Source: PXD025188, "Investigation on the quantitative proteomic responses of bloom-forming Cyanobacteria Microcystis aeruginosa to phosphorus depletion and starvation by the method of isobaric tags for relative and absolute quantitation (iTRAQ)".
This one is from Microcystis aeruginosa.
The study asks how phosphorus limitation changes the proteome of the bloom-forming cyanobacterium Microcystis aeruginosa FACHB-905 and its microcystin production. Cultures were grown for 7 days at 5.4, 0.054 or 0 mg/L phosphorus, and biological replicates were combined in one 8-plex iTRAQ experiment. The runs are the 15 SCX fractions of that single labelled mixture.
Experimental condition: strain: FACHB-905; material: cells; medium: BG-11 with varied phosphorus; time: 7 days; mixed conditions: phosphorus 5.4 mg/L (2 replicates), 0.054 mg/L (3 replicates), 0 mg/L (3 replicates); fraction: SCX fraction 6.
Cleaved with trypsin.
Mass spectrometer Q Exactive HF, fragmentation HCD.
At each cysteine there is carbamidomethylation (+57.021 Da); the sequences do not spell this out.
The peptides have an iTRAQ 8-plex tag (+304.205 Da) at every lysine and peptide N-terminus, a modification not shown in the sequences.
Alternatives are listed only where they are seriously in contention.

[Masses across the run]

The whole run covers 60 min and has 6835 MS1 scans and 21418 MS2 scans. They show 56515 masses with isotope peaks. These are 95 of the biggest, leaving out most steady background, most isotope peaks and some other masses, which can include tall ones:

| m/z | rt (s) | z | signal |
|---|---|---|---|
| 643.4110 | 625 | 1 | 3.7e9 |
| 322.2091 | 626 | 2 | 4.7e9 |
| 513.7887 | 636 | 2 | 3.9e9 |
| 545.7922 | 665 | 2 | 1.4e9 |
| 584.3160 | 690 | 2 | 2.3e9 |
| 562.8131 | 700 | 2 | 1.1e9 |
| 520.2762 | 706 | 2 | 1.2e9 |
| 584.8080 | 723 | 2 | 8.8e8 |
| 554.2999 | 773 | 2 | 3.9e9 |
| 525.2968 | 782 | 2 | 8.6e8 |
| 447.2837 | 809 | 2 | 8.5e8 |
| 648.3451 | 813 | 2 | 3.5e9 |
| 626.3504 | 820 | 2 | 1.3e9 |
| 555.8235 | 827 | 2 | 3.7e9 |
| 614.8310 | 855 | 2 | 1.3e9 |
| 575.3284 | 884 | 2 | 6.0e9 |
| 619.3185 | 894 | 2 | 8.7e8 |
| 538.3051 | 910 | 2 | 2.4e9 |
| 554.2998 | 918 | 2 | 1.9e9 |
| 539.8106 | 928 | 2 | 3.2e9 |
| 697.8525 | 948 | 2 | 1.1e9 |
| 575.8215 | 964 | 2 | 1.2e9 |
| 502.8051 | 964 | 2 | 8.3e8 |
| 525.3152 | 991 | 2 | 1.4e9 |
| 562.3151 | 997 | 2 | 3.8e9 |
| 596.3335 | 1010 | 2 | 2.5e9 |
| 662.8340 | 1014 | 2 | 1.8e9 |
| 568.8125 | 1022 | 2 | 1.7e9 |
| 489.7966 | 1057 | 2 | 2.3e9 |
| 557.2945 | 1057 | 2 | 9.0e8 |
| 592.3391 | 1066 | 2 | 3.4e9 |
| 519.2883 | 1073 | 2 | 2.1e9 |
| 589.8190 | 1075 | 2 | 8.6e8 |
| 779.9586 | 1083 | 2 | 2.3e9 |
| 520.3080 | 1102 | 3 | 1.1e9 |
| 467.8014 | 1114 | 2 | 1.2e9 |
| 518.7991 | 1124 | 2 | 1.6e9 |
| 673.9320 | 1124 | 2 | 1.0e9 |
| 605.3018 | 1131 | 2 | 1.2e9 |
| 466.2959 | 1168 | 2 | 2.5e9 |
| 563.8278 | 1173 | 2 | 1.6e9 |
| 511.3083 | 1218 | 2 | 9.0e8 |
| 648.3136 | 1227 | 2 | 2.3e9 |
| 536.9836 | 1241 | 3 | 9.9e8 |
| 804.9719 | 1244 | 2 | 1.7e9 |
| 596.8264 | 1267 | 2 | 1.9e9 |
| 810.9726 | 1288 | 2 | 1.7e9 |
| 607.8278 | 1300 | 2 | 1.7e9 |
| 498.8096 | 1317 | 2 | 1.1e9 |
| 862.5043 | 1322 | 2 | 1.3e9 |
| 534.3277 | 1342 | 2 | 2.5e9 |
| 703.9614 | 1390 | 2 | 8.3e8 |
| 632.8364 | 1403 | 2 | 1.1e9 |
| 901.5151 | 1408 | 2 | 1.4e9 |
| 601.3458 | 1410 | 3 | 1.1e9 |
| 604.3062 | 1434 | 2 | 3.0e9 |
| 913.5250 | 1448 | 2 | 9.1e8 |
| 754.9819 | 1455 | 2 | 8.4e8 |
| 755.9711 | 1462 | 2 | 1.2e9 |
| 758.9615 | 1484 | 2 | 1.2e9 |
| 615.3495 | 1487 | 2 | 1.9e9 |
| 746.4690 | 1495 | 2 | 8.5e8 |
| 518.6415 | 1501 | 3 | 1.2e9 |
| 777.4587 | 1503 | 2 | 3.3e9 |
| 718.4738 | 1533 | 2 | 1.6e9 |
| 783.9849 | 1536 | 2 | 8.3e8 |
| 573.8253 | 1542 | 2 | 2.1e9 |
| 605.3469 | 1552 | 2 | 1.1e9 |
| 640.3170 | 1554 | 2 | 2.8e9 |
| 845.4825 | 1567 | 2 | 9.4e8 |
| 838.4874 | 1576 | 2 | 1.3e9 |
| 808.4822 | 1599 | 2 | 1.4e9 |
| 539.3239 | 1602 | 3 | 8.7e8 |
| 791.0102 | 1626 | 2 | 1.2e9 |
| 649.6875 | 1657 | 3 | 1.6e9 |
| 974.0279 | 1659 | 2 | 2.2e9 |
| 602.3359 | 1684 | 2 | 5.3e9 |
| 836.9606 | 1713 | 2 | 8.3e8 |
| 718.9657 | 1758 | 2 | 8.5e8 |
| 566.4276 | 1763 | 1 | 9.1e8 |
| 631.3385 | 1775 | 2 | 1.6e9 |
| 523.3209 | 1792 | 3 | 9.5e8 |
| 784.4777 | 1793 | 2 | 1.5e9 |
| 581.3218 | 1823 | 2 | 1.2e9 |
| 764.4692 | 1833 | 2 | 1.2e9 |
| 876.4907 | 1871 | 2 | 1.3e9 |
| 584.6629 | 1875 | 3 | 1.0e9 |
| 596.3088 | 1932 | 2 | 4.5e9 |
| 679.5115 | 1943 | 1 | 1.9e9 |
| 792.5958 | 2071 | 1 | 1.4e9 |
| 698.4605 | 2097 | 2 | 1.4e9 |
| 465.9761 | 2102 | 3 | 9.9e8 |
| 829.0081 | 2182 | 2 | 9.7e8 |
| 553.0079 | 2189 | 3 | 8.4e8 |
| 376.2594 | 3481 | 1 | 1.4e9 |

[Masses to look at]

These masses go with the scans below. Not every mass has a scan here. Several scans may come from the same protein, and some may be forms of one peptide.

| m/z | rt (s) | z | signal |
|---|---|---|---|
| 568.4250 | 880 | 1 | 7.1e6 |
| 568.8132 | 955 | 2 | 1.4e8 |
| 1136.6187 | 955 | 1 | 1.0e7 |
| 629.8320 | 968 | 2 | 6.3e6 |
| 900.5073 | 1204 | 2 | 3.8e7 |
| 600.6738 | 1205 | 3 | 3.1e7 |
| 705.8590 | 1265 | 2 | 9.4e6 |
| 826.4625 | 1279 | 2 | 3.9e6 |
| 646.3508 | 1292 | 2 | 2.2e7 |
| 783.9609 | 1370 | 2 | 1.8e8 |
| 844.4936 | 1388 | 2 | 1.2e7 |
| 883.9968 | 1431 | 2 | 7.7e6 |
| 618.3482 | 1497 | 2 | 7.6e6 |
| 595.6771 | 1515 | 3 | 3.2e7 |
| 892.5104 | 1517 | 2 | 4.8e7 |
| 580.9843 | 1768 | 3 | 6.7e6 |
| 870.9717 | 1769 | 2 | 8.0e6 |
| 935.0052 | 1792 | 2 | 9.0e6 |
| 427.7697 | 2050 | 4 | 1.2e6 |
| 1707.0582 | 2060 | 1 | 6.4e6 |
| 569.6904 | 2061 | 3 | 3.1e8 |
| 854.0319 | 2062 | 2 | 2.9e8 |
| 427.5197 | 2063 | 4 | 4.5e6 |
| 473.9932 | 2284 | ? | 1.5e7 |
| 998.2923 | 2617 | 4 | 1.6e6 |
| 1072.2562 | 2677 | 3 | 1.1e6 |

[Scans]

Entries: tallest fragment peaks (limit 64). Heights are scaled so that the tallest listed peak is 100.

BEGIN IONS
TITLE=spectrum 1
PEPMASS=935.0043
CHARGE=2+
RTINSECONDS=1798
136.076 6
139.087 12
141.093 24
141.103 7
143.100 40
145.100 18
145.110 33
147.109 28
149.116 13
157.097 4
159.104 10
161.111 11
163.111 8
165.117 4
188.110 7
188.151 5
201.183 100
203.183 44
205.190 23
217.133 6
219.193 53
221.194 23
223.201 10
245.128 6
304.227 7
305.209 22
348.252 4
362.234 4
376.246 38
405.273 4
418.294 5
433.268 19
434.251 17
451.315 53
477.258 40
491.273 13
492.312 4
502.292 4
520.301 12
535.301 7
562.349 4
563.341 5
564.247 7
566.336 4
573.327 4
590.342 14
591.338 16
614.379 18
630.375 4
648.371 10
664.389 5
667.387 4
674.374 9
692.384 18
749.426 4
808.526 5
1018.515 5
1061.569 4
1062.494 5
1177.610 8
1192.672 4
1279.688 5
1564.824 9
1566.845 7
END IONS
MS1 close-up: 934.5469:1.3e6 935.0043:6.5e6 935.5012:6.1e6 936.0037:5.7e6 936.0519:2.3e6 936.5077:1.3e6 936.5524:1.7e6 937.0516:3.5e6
Annotated peaks: 136.076 [immonium Y], 305.209 [tag ion], 348.252 [a1], 376.246 [b1], 405.273 [a2], 433.268 [b2], 451.315 [y1], 502.292 [b3-18], 520.301 [b3], 563.341 [a4], 573.327 [b4-18], 591.338 [b4], 614.379 [y2], 664.389 [a5], 674.374 [b5-18], 692.384 [b5], 1177.610 [y7]
ID: AGSATPFGFDYK (prob. 99%)
From: Porin type major outer membrane protein (MAE_06090, B0JPC0)

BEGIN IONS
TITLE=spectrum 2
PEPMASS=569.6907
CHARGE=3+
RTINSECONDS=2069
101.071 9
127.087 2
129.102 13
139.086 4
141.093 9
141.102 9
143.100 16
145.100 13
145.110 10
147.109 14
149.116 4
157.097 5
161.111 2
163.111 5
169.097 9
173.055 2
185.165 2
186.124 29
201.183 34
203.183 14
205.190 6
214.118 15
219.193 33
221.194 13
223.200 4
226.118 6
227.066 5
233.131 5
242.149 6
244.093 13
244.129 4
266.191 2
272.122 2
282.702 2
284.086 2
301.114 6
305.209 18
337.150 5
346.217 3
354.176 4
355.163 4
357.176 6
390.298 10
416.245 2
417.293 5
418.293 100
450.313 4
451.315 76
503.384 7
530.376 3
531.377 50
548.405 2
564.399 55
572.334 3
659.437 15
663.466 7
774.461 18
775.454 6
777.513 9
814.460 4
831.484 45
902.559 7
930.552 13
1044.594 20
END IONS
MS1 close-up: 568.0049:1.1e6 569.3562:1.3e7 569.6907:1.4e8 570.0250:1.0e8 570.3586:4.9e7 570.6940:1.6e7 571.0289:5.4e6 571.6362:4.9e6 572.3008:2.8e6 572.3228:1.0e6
Annotated peaks: 101.071 [immonium Q], 129.102 [GV-28 internal], 157.097 [GV internal], 173.055 [DG internal], 186.124 [VN-28 internal], 214.118 [VN internal], 242.149 [IQ internal], 244.093 [QD internal], 272.122 [DGV internal], 282.702 [y2^2], 301.114 [QDG internal], 305.209 [tag ion], 357.176 [IQD internal], 390.298 [a1], 418.293 [b1], 451.315 [y1], 503.384 [a2], 531.377 [b2], 564.399 [y2], 659.437 [b3], 663.466 [y3], 774.461 [b4], 777.513 [y4], 814.460 [b5-17], 831.484 [b5], 902.559 [a6], 930.552 [b6], 1044.594 [b7]
ID: LIQDGVNVLK (prob. 99%)
From: Porin type major outer membrane protein (MAE_06090, B0JPC0)

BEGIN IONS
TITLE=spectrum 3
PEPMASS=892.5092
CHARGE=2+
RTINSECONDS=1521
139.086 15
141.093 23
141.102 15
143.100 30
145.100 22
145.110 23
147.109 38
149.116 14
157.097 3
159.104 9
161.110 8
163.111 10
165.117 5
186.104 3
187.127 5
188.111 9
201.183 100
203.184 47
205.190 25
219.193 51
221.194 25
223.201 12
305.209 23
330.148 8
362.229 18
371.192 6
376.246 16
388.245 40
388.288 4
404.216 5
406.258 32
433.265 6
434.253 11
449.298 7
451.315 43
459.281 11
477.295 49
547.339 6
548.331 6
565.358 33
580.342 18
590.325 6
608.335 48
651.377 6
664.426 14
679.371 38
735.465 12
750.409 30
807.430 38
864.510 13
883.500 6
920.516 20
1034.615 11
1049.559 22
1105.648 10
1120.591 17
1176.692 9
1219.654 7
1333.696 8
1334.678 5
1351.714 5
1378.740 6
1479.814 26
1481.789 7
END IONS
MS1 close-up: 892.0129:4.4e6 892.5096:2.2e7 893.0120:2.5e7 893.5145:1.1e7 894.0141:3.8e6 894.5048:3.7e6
Annotated peaks: 305.209 [tag ion], 371.192 [AGIE internal], 406.258 [b1], 449.298 [a2], 451.315 [y1], 459.281 [b2-18], 477.295 [b2], 548.331 [y2-17], 565.358 [y2], 580.342 [a3], 590.325 [b3-18], 608.335 [b3], 651.377 [a4], 664.426 [y3], 679.371 [b4], 735.465 [y4], 750.409 [b5], 807.430 [b6], 864.510 [y5], 883.500 [parent-18^2], 920.516 [b7], 1034.615 [y7], 1049.559 [b8], 1105.648 [y8], 1120.591 [b9], 1176.692 [y9], 1219.654 [b10], 1333.696 [b11]
ID: TAMAAGIEAVNK (prob. 99%)
From: Carboxysome shell protein CcmK (ccmK3, B0JGU5)

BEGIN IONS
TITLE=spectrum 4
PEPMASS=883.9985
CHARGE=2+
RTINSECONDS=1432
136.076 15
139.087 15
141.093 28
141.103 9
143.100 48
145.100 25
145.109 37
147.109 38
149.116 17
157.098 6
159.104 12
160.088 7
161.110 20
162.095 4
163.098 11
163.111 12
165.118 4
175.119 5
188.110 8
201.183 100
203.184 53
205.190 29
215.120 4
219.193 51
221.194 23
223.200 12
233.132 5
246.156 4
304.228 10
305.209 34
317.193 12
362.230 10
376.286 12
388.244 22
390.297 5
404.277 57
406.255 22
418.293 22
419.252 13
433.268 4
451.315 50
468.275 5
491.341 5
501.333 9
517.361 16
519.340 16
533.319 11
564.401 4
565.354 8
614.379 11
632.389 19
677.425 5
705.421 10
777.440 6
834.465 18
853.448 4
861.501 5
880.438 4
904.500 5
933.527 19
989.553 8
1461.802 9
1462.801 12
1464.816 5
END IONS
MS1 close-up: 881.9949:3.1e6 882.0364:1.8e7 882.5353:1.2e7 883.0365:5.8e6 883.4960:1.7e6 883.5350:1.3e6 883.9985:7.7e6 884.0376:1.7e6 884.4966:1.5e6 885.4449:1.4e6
Annotated peaks: 305.209 [tag ion], 406.255 [b1], 451.315 [y1], 491.341 [a2], 501.333 [b2-18], 519.340 [b2], 565.354 [y2], 677.425 [a3], 705.421 [b3], 834.465 [b4], 933.527 [y6]
ID: TIWEPAAENK (prob. 90%)
From: Phosphate-binding protein (sphX, B0JWI1)

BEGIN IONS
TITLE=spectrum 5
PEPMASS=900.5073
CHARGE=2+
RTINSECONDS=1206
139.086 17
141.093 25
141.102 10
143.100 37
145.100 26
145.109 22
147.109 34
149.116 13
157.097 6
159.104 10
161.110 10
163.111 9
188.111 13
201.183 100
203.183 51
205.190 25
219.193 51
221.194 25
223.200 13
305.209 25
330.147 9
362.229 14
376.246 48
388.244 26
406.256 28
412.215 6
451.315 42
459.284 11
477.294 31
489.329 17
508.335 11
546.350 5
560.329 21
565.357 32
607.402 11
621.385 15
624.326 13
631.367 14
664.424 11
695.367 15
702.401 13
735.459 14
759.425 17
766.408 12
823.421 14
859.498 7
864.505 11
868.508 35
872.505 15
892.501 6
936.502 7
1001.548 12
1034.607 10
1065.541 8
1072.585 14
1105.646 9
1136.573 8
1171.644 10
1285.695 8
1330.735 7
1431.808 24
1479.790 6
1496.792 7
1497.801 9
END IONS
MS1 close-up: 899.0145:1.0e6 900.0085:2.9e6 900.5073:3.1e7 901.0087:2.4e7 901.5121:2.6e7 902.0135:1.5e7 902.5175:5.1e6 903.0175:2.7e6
Compared with scan 3, this peptide measures about 16.00 Da heavier. Recurring here: that scan's b2, y1, y2, y3, y4, y5, y7 and y8. Moved by the same mass: scan 3's b3 to 624.326, b4 to 695.367, b5 to 766.408, b6 to 823.421, b7 to 936.502.
Annotated peaks: 305.209 [tag ion], 406.256 [b1], 451.315 [y1], 459.284 [b2-18], 477.294 [b2], 560.329 [b3-64], 565.357 [y2], 624.326 [b3], 631.367 [b4-64], 664.424 [y3], 695.367 [b4], 702.401 [b5-64], 735.459 [y4], 759.425 [b6-64], 766.408 [b5], 823.421 [b6], 864.505 [y5], 868.508 [parent-64^2], 872.505 [b7-64], 936.502 [b7], 1001.548 [b8-64], 1034.607 [y7], 1065.541 [b8], 1072.585 [b9-64], 1105.646 [y8], 1136.573 [b9], 1285.695 [b11-64]
ID: TAM[+15.9949]AAGIEAVNK (prob. 99%)
From: Carboxysome shell protein CcmK (ccmK3, B0JGU5)

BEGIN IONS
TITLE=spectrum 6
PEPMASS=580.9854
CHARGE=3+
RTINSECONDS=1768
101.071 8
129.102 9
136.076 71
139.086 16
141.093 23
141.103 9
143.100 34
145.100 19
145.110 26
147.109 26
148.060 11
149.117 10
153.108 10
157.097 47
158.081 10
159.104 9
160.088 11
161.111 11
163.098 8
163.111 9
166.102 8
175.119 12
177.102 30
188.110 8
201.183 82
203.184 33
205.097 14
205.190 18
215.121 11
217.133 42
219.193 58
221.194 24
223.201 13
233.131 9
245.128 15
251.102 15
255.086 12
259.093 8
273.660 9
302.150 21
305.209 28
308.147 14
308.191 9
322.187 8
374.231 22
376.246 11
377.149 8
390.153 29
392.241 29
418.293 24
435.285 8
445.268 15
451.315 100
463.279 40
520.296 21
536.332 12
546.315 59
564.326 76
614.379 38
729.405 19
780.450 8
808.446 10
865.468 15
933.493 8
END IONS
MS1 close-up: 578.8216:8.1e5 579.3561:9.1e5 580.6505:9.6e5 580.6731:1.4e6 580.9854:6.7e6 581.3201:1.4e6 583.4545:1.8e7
Relative to scan 1, this peptide measures about 128.06 Da lighter. Recurring here: that scan's y1 and y2. Moved by the same mass: that scan's b3 to 392.241 (b1 here), b4 to 463.279 (b2 here), b5 to 564.326 (b3 here).
Annotated peaks: 136.076 [immonium Y], 302.150 [PFG internal], 305.209 [tag ion], 392.241 [b1], 435.285 [a2], 445.268 [b2-18], 451.315 [y1], 463.279 [b2], 536.332 [a3], 546.315 [b3-18], 564.326 [b3], 614.379 [y2], 729.405 [y3], 780.450 [a5], 808.446 [b5], 865.468 [b6], 933.493 [y5]
ID: SATPFGFDYK (prob. 99%)
From: Porin type major outer membrane protein (MAE_06090, B0JPC0)

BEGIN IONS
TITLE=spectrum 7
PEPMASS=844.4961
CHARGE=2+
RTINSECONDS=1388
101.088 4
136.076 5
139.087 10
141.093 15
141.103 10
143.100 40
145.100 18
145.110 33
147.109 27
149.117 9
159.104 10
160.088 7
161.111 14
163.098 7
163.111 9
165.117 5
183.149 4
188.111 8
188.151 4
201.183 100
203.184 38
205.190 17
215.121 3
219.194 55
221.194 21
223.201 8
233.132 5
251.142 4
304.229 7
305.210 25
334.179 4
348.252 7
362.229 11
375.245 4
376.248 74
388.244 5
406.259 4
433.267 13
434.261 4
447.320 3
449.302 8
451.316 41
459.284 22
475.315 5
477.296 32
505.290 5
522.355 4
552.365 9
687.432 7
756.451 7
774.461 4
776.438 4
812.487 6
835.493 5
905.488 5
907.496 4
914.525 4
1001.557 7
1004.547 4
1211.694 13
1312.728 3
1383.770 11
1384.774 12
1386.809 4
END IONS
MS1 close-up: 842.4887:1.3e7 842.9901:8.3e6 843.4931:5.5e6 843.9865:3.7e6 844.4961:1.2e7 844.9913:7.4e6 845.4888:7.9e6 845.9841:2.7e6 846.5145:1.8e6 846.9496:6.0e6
Annotated peaks: 305.210 [tag ion], 348.252 [a1], 376.248 [b1], 449.302 [a2], 451.316 [y1], 459.284 [b2-18], 477.296 [b2], 552.365 [y2], 687.432 [b4], 756.451 [y4], 774.461 [b5], 835.493 [parent-18^2], 914.525 [y6], 1001.557 [y7], 1211.694 [y9], 1312.728 [y10]
ID: ATPISASGFTK (prob. 99%)
From: Photosystem I reaction center subunit XI (psaL, B0JT88)

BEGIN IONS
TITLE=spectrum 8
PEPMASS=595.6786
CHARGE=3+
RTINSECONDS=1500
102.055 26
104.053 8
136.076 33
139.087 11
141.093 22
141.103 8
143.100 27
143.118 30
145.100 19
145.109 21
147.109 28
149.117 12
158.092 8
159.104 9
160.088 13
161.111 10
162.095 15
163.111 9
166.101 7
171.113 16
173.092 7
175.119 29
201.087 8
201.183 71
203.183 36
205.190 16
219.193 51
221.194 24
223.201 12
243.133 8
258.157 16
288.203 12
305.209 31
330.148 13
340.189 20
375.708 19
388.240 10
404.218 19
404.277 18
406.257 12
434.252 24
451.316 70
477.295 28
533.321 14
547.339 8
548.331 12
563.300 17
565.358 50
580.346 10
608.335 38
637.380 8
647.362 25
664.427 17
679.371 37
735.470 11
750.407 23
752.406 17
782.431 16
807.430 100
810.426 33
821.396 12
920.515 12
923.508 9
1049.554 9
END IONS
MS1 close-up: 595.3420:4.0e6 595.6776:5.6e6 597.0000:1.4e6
Annotated peaks: 102.055 [immonium E], 104.053 [immonium M], 305.209 [tag ion], 406.257 [b1], 451.316 [y1], 477.295 [b2], 548.331 [y2-17], 565.358 [y2], 608.335 [b3], 664.427 [y3], 679.371 [b4], 750.407 [b5], 807.430 [b6], 920.515 [b7], 1049.554 [b8]
ID: TAMAAGIEAVNK via the M+1 peak (prob. 99%)
From: Carboxysome shell protein CcmK (ccmK3, B0JGU5)

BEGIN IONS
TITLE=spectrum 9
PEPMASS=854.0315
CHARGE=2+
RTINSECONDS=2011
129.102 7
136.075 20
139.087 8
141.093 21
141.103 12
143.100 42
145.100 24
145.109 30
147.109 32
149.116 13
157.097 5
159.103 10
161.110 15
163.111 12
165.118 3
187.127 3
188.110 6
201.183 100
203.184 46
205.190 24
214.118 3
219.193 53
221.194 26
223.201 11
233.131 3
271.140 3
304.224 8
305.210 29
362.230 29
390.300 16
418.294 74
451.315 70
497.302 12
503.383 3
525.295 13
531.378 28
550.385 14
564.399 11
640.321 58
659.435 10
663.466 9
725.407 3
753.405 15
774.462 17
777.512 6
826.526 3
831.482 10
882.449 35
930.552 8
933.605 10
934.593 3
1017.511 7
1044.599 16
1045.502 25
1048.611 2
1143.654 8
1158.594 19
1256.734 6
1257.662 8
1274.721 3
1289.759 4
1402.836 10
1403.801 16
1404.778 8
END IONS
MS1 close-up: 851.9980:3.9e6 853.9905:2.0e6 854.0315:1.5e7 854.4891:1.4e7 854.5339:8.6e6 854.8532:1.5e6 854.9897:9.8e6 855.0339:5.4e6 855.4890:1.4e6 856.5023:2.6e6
The same neutral mass as scan 2, at another charge. Shared peaks include that scan's b4, b5, b6, b7, y1, y2, y3 and y4.
Annotated peaks: 271.140 [GVN internal], 305.210 [tag ion], 390.300 [a1], 418.294 [b1], 451.315 [y1], 503.383 [a2], 531.378 [b2], 564.399 [y2], 659.435 [b3], 663.466 [y3], 774.462 [b4], 777.512 [y4], 831.482 [b5], 930.552 [b6], 933.605 [y6], 1044.599 [b7], 1143.654 [b8], 1256.734 [b9], 1289.759 [y9]
ID: LIQDGVNVLK (prob. 99%)
From: Porin type major outer membrane protein (MAE_06090, B0JPC0)

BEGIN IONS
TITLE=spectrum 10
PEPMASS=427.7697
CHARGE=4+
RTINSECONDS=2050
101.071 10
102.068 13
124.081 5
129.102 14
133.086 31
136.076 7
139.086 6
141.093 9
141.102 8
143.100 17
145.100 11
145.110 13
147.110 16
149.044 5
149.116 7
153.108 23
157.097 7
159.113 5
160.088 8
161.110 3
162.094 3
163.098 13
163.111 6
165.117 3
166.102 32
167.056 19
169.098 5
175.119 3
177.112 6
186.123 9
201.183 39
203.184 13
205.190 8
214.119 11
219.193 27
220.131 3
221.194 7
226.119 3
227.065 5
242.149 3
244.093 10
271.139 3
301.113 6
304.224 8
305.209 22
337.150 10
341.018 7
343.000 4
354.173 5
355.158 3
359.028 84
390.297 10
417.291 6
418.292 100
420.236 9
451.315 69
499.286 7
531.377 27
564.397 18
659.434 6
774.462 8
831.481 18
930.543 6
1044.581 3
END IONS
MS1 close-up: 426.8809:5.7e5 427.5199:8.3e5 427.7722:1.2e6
Annotated peaks: 101.071 [immonium Q], 271.139 [GVN internal], 301.113 [QDG internal], 305.209 [tag ion], 390.297 [a1], 418.292 [b1], 451.315 [y1], 531.377 [b2], 564.397 [y2], 659.434 [b3], 774.462 [b4], 831.481 [b5], 930.543 [b6], 1044.581 [b7]
ID: LIQDGVNVLK via the M+1 peak (prob. 98%)
From: Porin type major outer membrane protein (MAE_06090, B0JPC0)

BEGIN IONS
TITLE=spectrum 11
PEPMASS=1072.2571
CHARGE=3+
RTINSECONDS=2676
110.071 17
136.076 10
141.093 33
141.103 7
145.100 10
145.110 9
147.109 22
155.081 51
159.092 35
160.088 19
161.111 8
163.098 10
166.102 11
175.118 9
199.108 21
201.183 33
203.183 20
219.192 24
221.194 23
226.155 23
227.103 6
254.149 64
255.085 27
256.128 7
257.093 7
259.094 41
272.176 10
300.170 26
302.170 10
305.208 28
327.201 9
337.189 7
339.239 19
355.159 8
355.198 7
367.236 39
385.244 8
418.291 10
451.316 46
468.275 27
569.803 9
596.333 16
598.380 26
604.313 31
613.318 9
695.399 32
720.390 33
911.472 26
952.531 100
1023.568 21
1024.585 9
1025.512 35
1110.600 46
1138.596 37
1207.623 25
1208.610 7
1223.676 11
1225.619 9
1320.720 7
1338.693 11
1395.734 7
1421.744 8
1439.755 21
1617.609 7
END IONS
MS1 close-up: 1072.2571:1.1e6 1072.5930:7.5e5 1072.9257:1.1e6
Annotated peaks: 136.076 [immonium Y], 155.081 [PG internal], 159.092 [immonium W], 199.108 [TP internal], 227.103 [PE internal], 254.149 [PGV internal], 256.128 [TPG internal], 272.176 [IW-28 internal], 300.170 [IW internal], 302.170 [SIT internal], 305.208 [tag ion], 355.159 [PEQ internal], 355.198 [TPGV internal], 451.316 [y1], 468.275 [b1], 596.333 [b2], 598.380 [y2], 695.399 [b3], 911.472 [b5], 952.531 [y5], 1023.568 [y6], 1025.512 [b6], 1110.600 [y7], 1138.596 [b7], 1207.623 [b8-18], 1208.610 [b8-17], 1223.676 [y8], 1225.619 [b8], 1338.693 [b9], 1421.744 [b10-18], 1439.755 [b10]
ID: YQVTDNISITPGVIWISAPEQFK (prob. 99%)
From: Porin type major outer membrane protein (MAE_06090, B0JPC0)

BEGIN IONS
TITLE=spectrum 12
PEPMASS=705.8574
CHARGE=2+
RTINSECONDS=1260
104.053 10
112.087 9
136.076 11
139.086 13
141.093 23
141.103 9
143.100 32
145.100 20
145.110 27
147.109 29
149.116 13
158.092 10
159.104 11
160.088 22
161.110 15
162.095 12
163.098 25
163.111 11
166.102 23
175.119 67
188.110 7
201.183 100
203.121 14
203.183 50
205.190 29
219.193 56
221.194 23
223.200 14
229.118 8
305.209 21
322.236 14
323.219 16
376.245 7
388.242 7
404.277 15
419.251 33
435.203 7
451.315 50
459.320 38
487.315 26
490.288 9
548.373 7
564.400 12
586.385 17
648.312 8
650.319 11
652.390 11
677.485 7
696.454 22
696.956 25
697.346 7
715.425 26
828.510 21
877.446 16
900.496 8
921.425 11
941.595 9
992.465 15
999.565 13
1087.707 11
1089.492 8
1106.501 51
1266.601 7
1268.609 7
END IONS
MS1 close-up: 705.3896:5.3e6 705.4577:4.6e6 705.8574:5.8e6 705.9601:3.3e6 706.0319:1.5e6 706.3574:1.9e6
Annotated peaks: 104.053 [immonium M], 112.087 [immonium R-17], 158.092 [y1-17], 175.119 [y1], 305.209 [tag ion], 419.251 [b1], 435.203 [y3], 490.288 [b2], 648.312 [y5], 650.319 [b3], 697.346 [parent-17^2], 877.446 [b5], 921.425 [y7], 992.465 [y8]
ID: NACLNVMER (prob. 99%)
From: Porin type major outer membrane protein (MAE_06090, B0JPC0)

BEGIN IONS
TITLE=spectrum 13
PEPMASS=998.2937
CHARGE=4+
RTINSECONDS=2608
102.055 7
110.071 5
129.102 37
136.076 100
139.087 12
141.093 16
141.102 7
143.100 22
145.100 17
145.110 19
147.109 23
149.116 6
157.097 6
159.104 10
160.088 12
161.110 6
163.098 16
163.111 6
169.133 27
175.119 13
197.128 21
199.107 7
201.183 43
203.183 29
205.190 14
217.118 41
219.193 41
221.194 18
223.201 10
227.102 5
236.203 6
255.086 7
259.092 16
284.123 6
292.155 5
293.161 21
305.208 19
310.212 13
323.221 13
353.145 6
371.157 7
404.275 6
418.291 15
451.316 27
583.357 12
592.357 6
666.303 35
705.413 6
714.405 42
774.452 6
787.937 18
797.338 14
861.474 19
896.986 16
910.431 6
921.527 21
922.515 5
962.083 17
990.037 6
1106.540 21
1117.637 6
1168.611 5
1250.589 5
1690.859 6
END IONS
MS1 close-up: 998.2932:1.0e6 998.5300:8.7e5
Annotated peaks: none made
ID: no reliable match

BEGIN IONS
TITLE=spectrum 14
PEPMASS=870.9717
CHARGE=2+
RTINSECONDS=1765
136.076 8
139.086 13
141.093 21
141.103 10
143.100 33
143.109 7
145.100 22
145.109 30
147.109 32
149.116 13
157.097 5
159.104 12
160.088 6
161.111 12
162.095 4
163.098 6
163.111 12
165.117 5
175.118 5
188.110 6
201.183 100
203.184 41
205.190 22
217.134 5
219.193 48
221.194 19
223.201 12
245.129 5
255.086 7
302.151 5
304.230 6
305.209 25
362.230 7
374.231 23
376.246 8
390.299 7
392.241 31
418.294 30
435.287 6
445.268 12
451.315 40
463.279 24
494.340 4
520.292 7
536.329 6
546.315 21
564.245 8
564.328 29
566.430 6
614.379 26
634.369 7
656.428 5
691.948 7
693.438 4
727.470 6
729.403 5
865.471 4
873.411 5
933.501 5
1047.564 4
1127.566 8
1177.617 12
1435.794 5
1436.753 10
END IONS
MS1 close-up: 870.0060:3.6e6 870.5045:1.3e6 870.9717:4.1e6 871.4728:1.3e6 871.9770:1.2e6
The same neutral mass as scan 6, in a different charge state and at about the same time. The peaks in common include that scan's b1, b2, b3, b6, y1, y2, y3 and y5.
Annotated peaks: 136.076 [immonium Y], 302.151 [PFG internal], 305.209 [tag ion], 392.241 [b1], 435.287 [a2], 445.268 [b2-18], 451.315 [y1], 463.279 [b2], 536.329 [a3], 546.315 [b3-18], 564.245 [PFGFD internal], 564.328 [b3], 614.379 [y2], 729.403 [y3], 865.471 [b6], 933.501 [y5], 1127.566 [b8], 1177.617 [y7]
ID: SATPFGFDYK (prob. 99%)
From: Porin type major outer membrane protein (MAE_06090, B0JPC0)

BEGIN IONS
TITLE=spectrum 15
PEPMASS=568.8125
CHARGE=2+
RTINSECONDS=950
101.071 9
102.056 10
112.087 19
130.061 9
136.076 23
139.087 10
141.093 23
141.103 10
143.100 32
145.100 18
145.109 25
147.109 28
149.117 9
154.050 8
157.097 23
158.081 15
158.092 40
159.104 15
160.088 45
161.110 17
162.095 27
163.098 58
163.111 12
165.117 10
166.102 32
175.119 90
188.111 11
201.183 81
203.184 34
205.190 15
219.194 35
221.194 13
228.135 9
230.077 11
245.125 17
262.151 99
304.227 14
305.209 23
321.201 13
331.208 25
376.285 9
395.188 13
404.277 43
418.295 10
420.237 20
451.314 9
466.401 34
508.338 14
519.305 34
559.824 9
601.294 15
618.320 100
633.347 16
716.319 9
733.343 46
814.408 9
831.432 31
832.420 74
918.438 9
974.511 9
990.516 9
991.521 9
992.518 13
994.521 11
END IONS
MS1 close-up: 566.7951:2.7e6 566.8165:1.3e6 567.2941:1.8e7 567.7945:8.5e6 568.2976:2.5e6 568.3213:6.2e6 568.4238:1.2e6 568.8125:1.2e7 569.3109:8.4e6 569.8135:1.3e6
Annotated peaks: 102.056 [immonium E], 112.087 [immonium R-17], 158.092 [y1-17], 175.119 [y1], 245.125 [y2-17], 262.151 [y2], 305.209 [tag ion], 376.285 [a1], 404.277 [b1], 519.305 [b2], 601.294 [y5-17], 618.320 [y5], 633.347 [b3], 716.319 [y6-17], 733.343 [y6]
ID: VDNLESR (prob. 95%)
From: Porin type major outer membrane protein (MAE_06090, B0JPC0)

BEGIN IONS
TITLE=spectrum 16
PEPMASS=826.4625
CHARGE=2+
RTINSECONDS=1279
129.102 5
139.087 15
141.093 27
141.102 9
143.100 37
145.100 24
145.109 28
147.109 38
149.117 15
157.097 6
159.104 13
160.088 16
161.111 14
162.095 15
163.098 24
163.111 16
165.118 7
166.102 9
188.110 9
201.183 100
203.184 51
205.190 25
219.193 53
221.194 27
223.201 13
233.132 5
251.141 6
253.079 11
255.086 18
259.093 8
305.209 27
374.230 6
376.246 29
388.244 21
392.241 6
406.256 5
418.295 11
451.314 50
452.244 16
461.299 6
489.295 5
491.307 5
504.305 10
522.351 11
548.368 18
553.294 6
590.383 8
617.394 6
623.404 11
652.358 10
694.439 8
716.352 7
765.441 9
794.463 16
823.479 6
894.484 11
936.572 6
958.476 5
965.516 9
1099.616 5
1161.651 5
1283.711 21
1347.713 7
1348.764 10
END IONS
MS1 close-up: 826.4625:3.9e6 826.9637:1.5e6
Annotated peaks: 305.209 [tag ion], 451.314 [y1], 452.244 [b1], 489.295 [b2-64], 522.351 [y2], 553.294 [b2], 623.404 [y3], 652.358 [b3-64], 694.439 [y4], 716.352 [b3], 765.441 [b4-64], 794.463 [parent-64^2], 823.479 [y5], 894.484 [b5-64], 936.572 [y6], 958.476 [b5], 965.516 [b6-64], 1099.616 [y7]
ID: M[+15.9949]TYLEATAK (prob. 90%)
From: Putative methyltransferase (MAE_10110, B0JRT3)

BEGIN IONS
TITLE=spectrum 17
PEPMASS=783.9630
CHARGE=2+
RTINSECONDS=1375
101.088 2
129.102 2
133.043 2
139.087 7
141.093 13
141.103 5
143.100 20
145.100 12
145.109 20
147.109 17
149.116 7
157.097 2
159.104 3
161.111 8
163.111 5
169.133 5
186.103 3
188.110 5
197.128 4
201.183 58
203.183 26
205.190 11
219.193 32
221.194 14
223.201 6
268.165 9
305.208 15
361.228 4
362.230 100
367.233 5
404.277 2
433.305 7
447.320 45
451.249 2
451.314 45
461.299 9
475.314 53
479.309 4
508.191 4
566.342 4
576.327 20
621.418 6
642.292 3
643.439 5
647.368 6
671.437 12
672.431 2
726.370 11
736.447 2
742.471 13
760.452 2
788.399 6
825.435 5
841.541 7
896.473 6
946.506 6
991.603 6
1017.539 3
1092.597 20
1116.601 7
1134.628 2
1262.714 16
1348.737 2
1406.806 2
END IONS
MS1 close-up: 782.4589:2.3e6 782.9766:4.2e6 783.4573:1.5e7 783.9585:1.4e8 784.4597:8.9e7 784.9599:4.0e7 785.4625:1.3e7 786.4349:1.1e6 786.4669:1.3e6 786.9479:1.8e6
Annotated peaks: 133.043 [immonium C(cam)], 169.133 [PV-28 internal], 197.128 [PV internal], 268.165 [PVA internal], 305.208 [tag ion], 362.230 [b1], 367.233 [PVAV internal], 433.305 [y1-18], 447.320 [a2], 451.314 [y1], 475.314 [b2], 566.342 [y2], 643.439 [a4], 671.437 [b4], 726.370 [y3], 742.471 [b5], 825.435 [y4], 841.541 [b6], 896.473 [y5], 1092.597 [y7], 1116.601 [b8]
ID: GLPVAVCDK (prob. 90%)
From: Putative methyltransferase (MAE_10110, B0JRT3)

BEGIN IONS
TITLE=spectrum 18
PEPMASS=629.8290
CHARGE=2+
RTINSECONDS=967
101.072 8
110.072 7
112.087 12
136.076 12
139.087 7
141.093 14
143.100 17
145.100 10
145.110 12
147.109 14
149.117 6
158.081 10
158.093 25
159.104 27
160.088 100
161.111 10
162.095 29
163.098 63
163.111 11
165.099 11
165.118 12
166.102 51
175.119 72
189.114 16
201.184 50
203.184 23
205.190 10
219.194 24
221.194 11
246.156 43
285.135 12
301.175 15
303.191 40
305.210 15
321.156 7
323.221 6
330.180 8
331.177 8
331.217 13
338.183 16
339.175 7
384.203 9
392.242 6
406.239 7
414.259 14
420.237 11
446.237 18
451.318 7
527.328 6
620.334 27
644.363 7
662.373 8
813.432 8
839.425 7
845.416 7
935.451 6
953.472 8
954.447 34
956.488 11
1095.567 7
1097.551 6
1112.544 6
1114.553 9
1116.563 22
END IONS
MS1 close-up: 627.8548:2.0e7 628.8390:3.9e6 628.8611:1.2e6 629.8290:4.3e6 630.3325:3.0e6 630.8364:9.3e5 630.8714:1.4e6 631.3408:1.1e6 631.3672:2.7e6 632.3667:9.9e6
Annotated peaks: 101.072 [immonium Q], 112.087 [immonium R-17], 136.076 [immonium Y], 158.093 [y1-17], 175.119 [y1], 305.210 [tag ion], 321.156 [y2-17], 338.183 [y2], 392.242 [b1], 644.363 [b4-18], 662.373 [b4]
ID: SQAAMQYR (prob. 65%)
From: Porin type major outer membrane protein (MAE_06090, B0JPC0), if the peptide is right

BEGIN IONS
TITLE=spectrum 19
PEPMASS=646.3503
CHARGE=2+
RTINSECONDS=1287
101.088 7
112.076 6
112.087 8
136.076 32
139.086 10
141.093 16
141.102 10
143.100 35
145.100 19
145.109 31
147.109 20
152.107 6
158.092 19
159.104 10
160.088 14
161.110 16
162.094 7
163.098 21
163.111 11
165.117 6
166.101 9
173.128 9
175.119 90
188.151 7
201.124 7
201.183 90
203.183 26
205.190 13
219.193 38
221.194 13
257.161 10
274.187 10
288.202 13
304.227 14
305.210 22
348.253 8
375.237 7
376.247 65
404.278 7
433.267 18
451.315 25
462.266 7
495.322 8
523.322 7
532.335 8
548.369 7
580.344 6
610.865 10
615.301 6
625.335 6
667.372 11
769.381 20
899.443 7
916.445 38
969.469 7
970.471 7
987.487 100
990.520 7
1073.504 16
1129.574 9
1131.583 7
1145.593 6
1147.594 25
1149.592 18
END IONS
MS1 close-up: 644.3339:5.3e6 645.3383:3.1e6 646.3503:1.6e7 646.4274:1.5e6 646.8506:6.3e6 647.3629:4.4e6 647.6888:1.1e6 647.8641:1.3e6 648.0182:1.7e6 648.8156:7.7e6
Annotated peaks: 112.087 [immonium R-17], 136.076 [immonium Y], 158.092 [y1-17], 175.119 [y1], 257.161 [y2-17], 274.187 [y2], 348.253 [a1], 375.237 [y3], 376.247 [b1], 462.266 [y4], 495.322 [a2], 523.322 [b2], 580.344 [b3], 625.335 [y5], 667.372 [b4], 769.381 [y7], 899.443 [b6-18], 916.445 [y8]
ID: AFGSYSTVR (prob. 99%)
From: Porin type major outer membrane protein (MAE_06090, B0JPC0)

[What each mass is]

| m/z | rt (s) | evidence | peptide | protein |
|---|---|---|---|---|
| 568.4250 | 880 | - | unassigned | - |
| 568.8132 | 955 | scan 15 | VDNLESR | Porin type major outer membrane protein (B0JPC0) |
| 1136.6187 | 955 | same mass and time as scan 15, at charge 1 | VDNLESR | Porin type major outer membrane protein (B0JPC0) |
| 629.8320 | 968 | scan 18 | SQAAMQYR (uncertain) | Porin type major outer membrane protein (B0JPC0), if the peptide is right |
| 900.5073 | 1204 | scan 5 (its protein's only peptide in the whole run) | TAM[+15.9949]AAGIEAVNK | ccmK3 (rests on one peptide) |
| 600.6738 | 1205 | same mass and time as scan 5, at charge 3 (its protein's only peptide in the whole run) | TAM[+15.9949]AAGIEAVNK | ccmK3 (rests on one peptide) |
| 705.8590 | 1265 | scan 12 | NACLNVMER | Porin type major outer membrane protein (B0JPC0) |
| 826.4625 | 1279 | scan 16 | M[+15.9949]TYLEATAK | Putative methyltransferase (B0JRT3) |
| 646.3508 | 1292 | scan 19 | AFGSYSTVR | Porin type major outer membrane protein (B0JPC0) |
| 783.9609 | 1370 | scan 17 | GLPVAVCDK | Putative methyltransferase (B0JRT3) |
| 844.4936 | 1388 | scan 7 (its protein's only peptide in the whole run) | ATPISASGFTK | psaL (rests on one peptide) |
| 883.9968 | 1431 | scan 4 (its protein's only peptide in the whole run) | TIWEPAAENK | sphX (rests on one peptide) |
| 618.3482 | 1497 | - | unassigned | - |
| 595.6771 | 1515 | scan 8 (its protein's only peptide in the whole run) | TAMAAGIEAVNK via the M+1 peak | ccmK3 (rests on one peptide) |
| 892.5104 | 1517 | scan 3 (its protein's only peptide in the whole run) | TAMAAGIEAVNK | ccmK3 (rests on one peptide) |
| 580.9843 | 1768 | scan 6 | SATPFGFDYK | Porin type major outer membrane protein (B0JPC0) |
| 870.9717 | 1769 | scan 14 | SATPFGFDYK | Porin type major outer membrane protein (B0JPC0) |
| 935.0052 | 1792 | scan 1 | AGSATPFGFDYK | Porin type major outer membrane protein (B0JPC0) |
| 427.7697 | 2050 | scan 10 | LIQDGVNVLK via the M+1 peak | Porin type major outer membrane protein (B0JPC0) |
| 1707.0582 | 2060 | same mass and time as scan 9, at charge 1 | LIQDGVNVLK | Porin type major outer membrane protein (B0JPC0) |
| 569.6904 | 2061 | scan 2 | LIQDGVNVLK | Porin type major outer membrane protein (B0JPC0) |
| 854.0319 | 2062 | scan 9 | LIQDGVNVLK | Porin type major outer membrane protein (B0JPC0) |
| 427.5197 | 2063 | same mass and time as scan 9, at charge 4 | LIQDGVNVLK | Porin type major outer membrane protein (B0JPC0) |
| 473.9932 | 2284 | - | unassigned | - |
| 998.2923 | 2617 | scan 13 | unassigned | - |
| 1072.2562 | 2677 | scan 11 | YQVTDNISITPGVIWISAPEQFK | Porin type major outer membrane protein (B0JPC0) |

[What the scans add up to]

- Scans 1, 2, 6, 9, 10, 11, 12, 14, 15 and 19: 7 peptides of Porin type major outer membrane protein (MAE_06090, B0JPC0). These scans cover residues 133-151, 175-181, 243-254, 506-514 and 578-600 of its 616 residues. Scan 18 may belong here too.
- Scans 16 and 17: 2 peptides of Putative methyltransferase (MAE_10110, B0JRT3). These scans cover residues 3-11 and 288-296 of its 324 residues.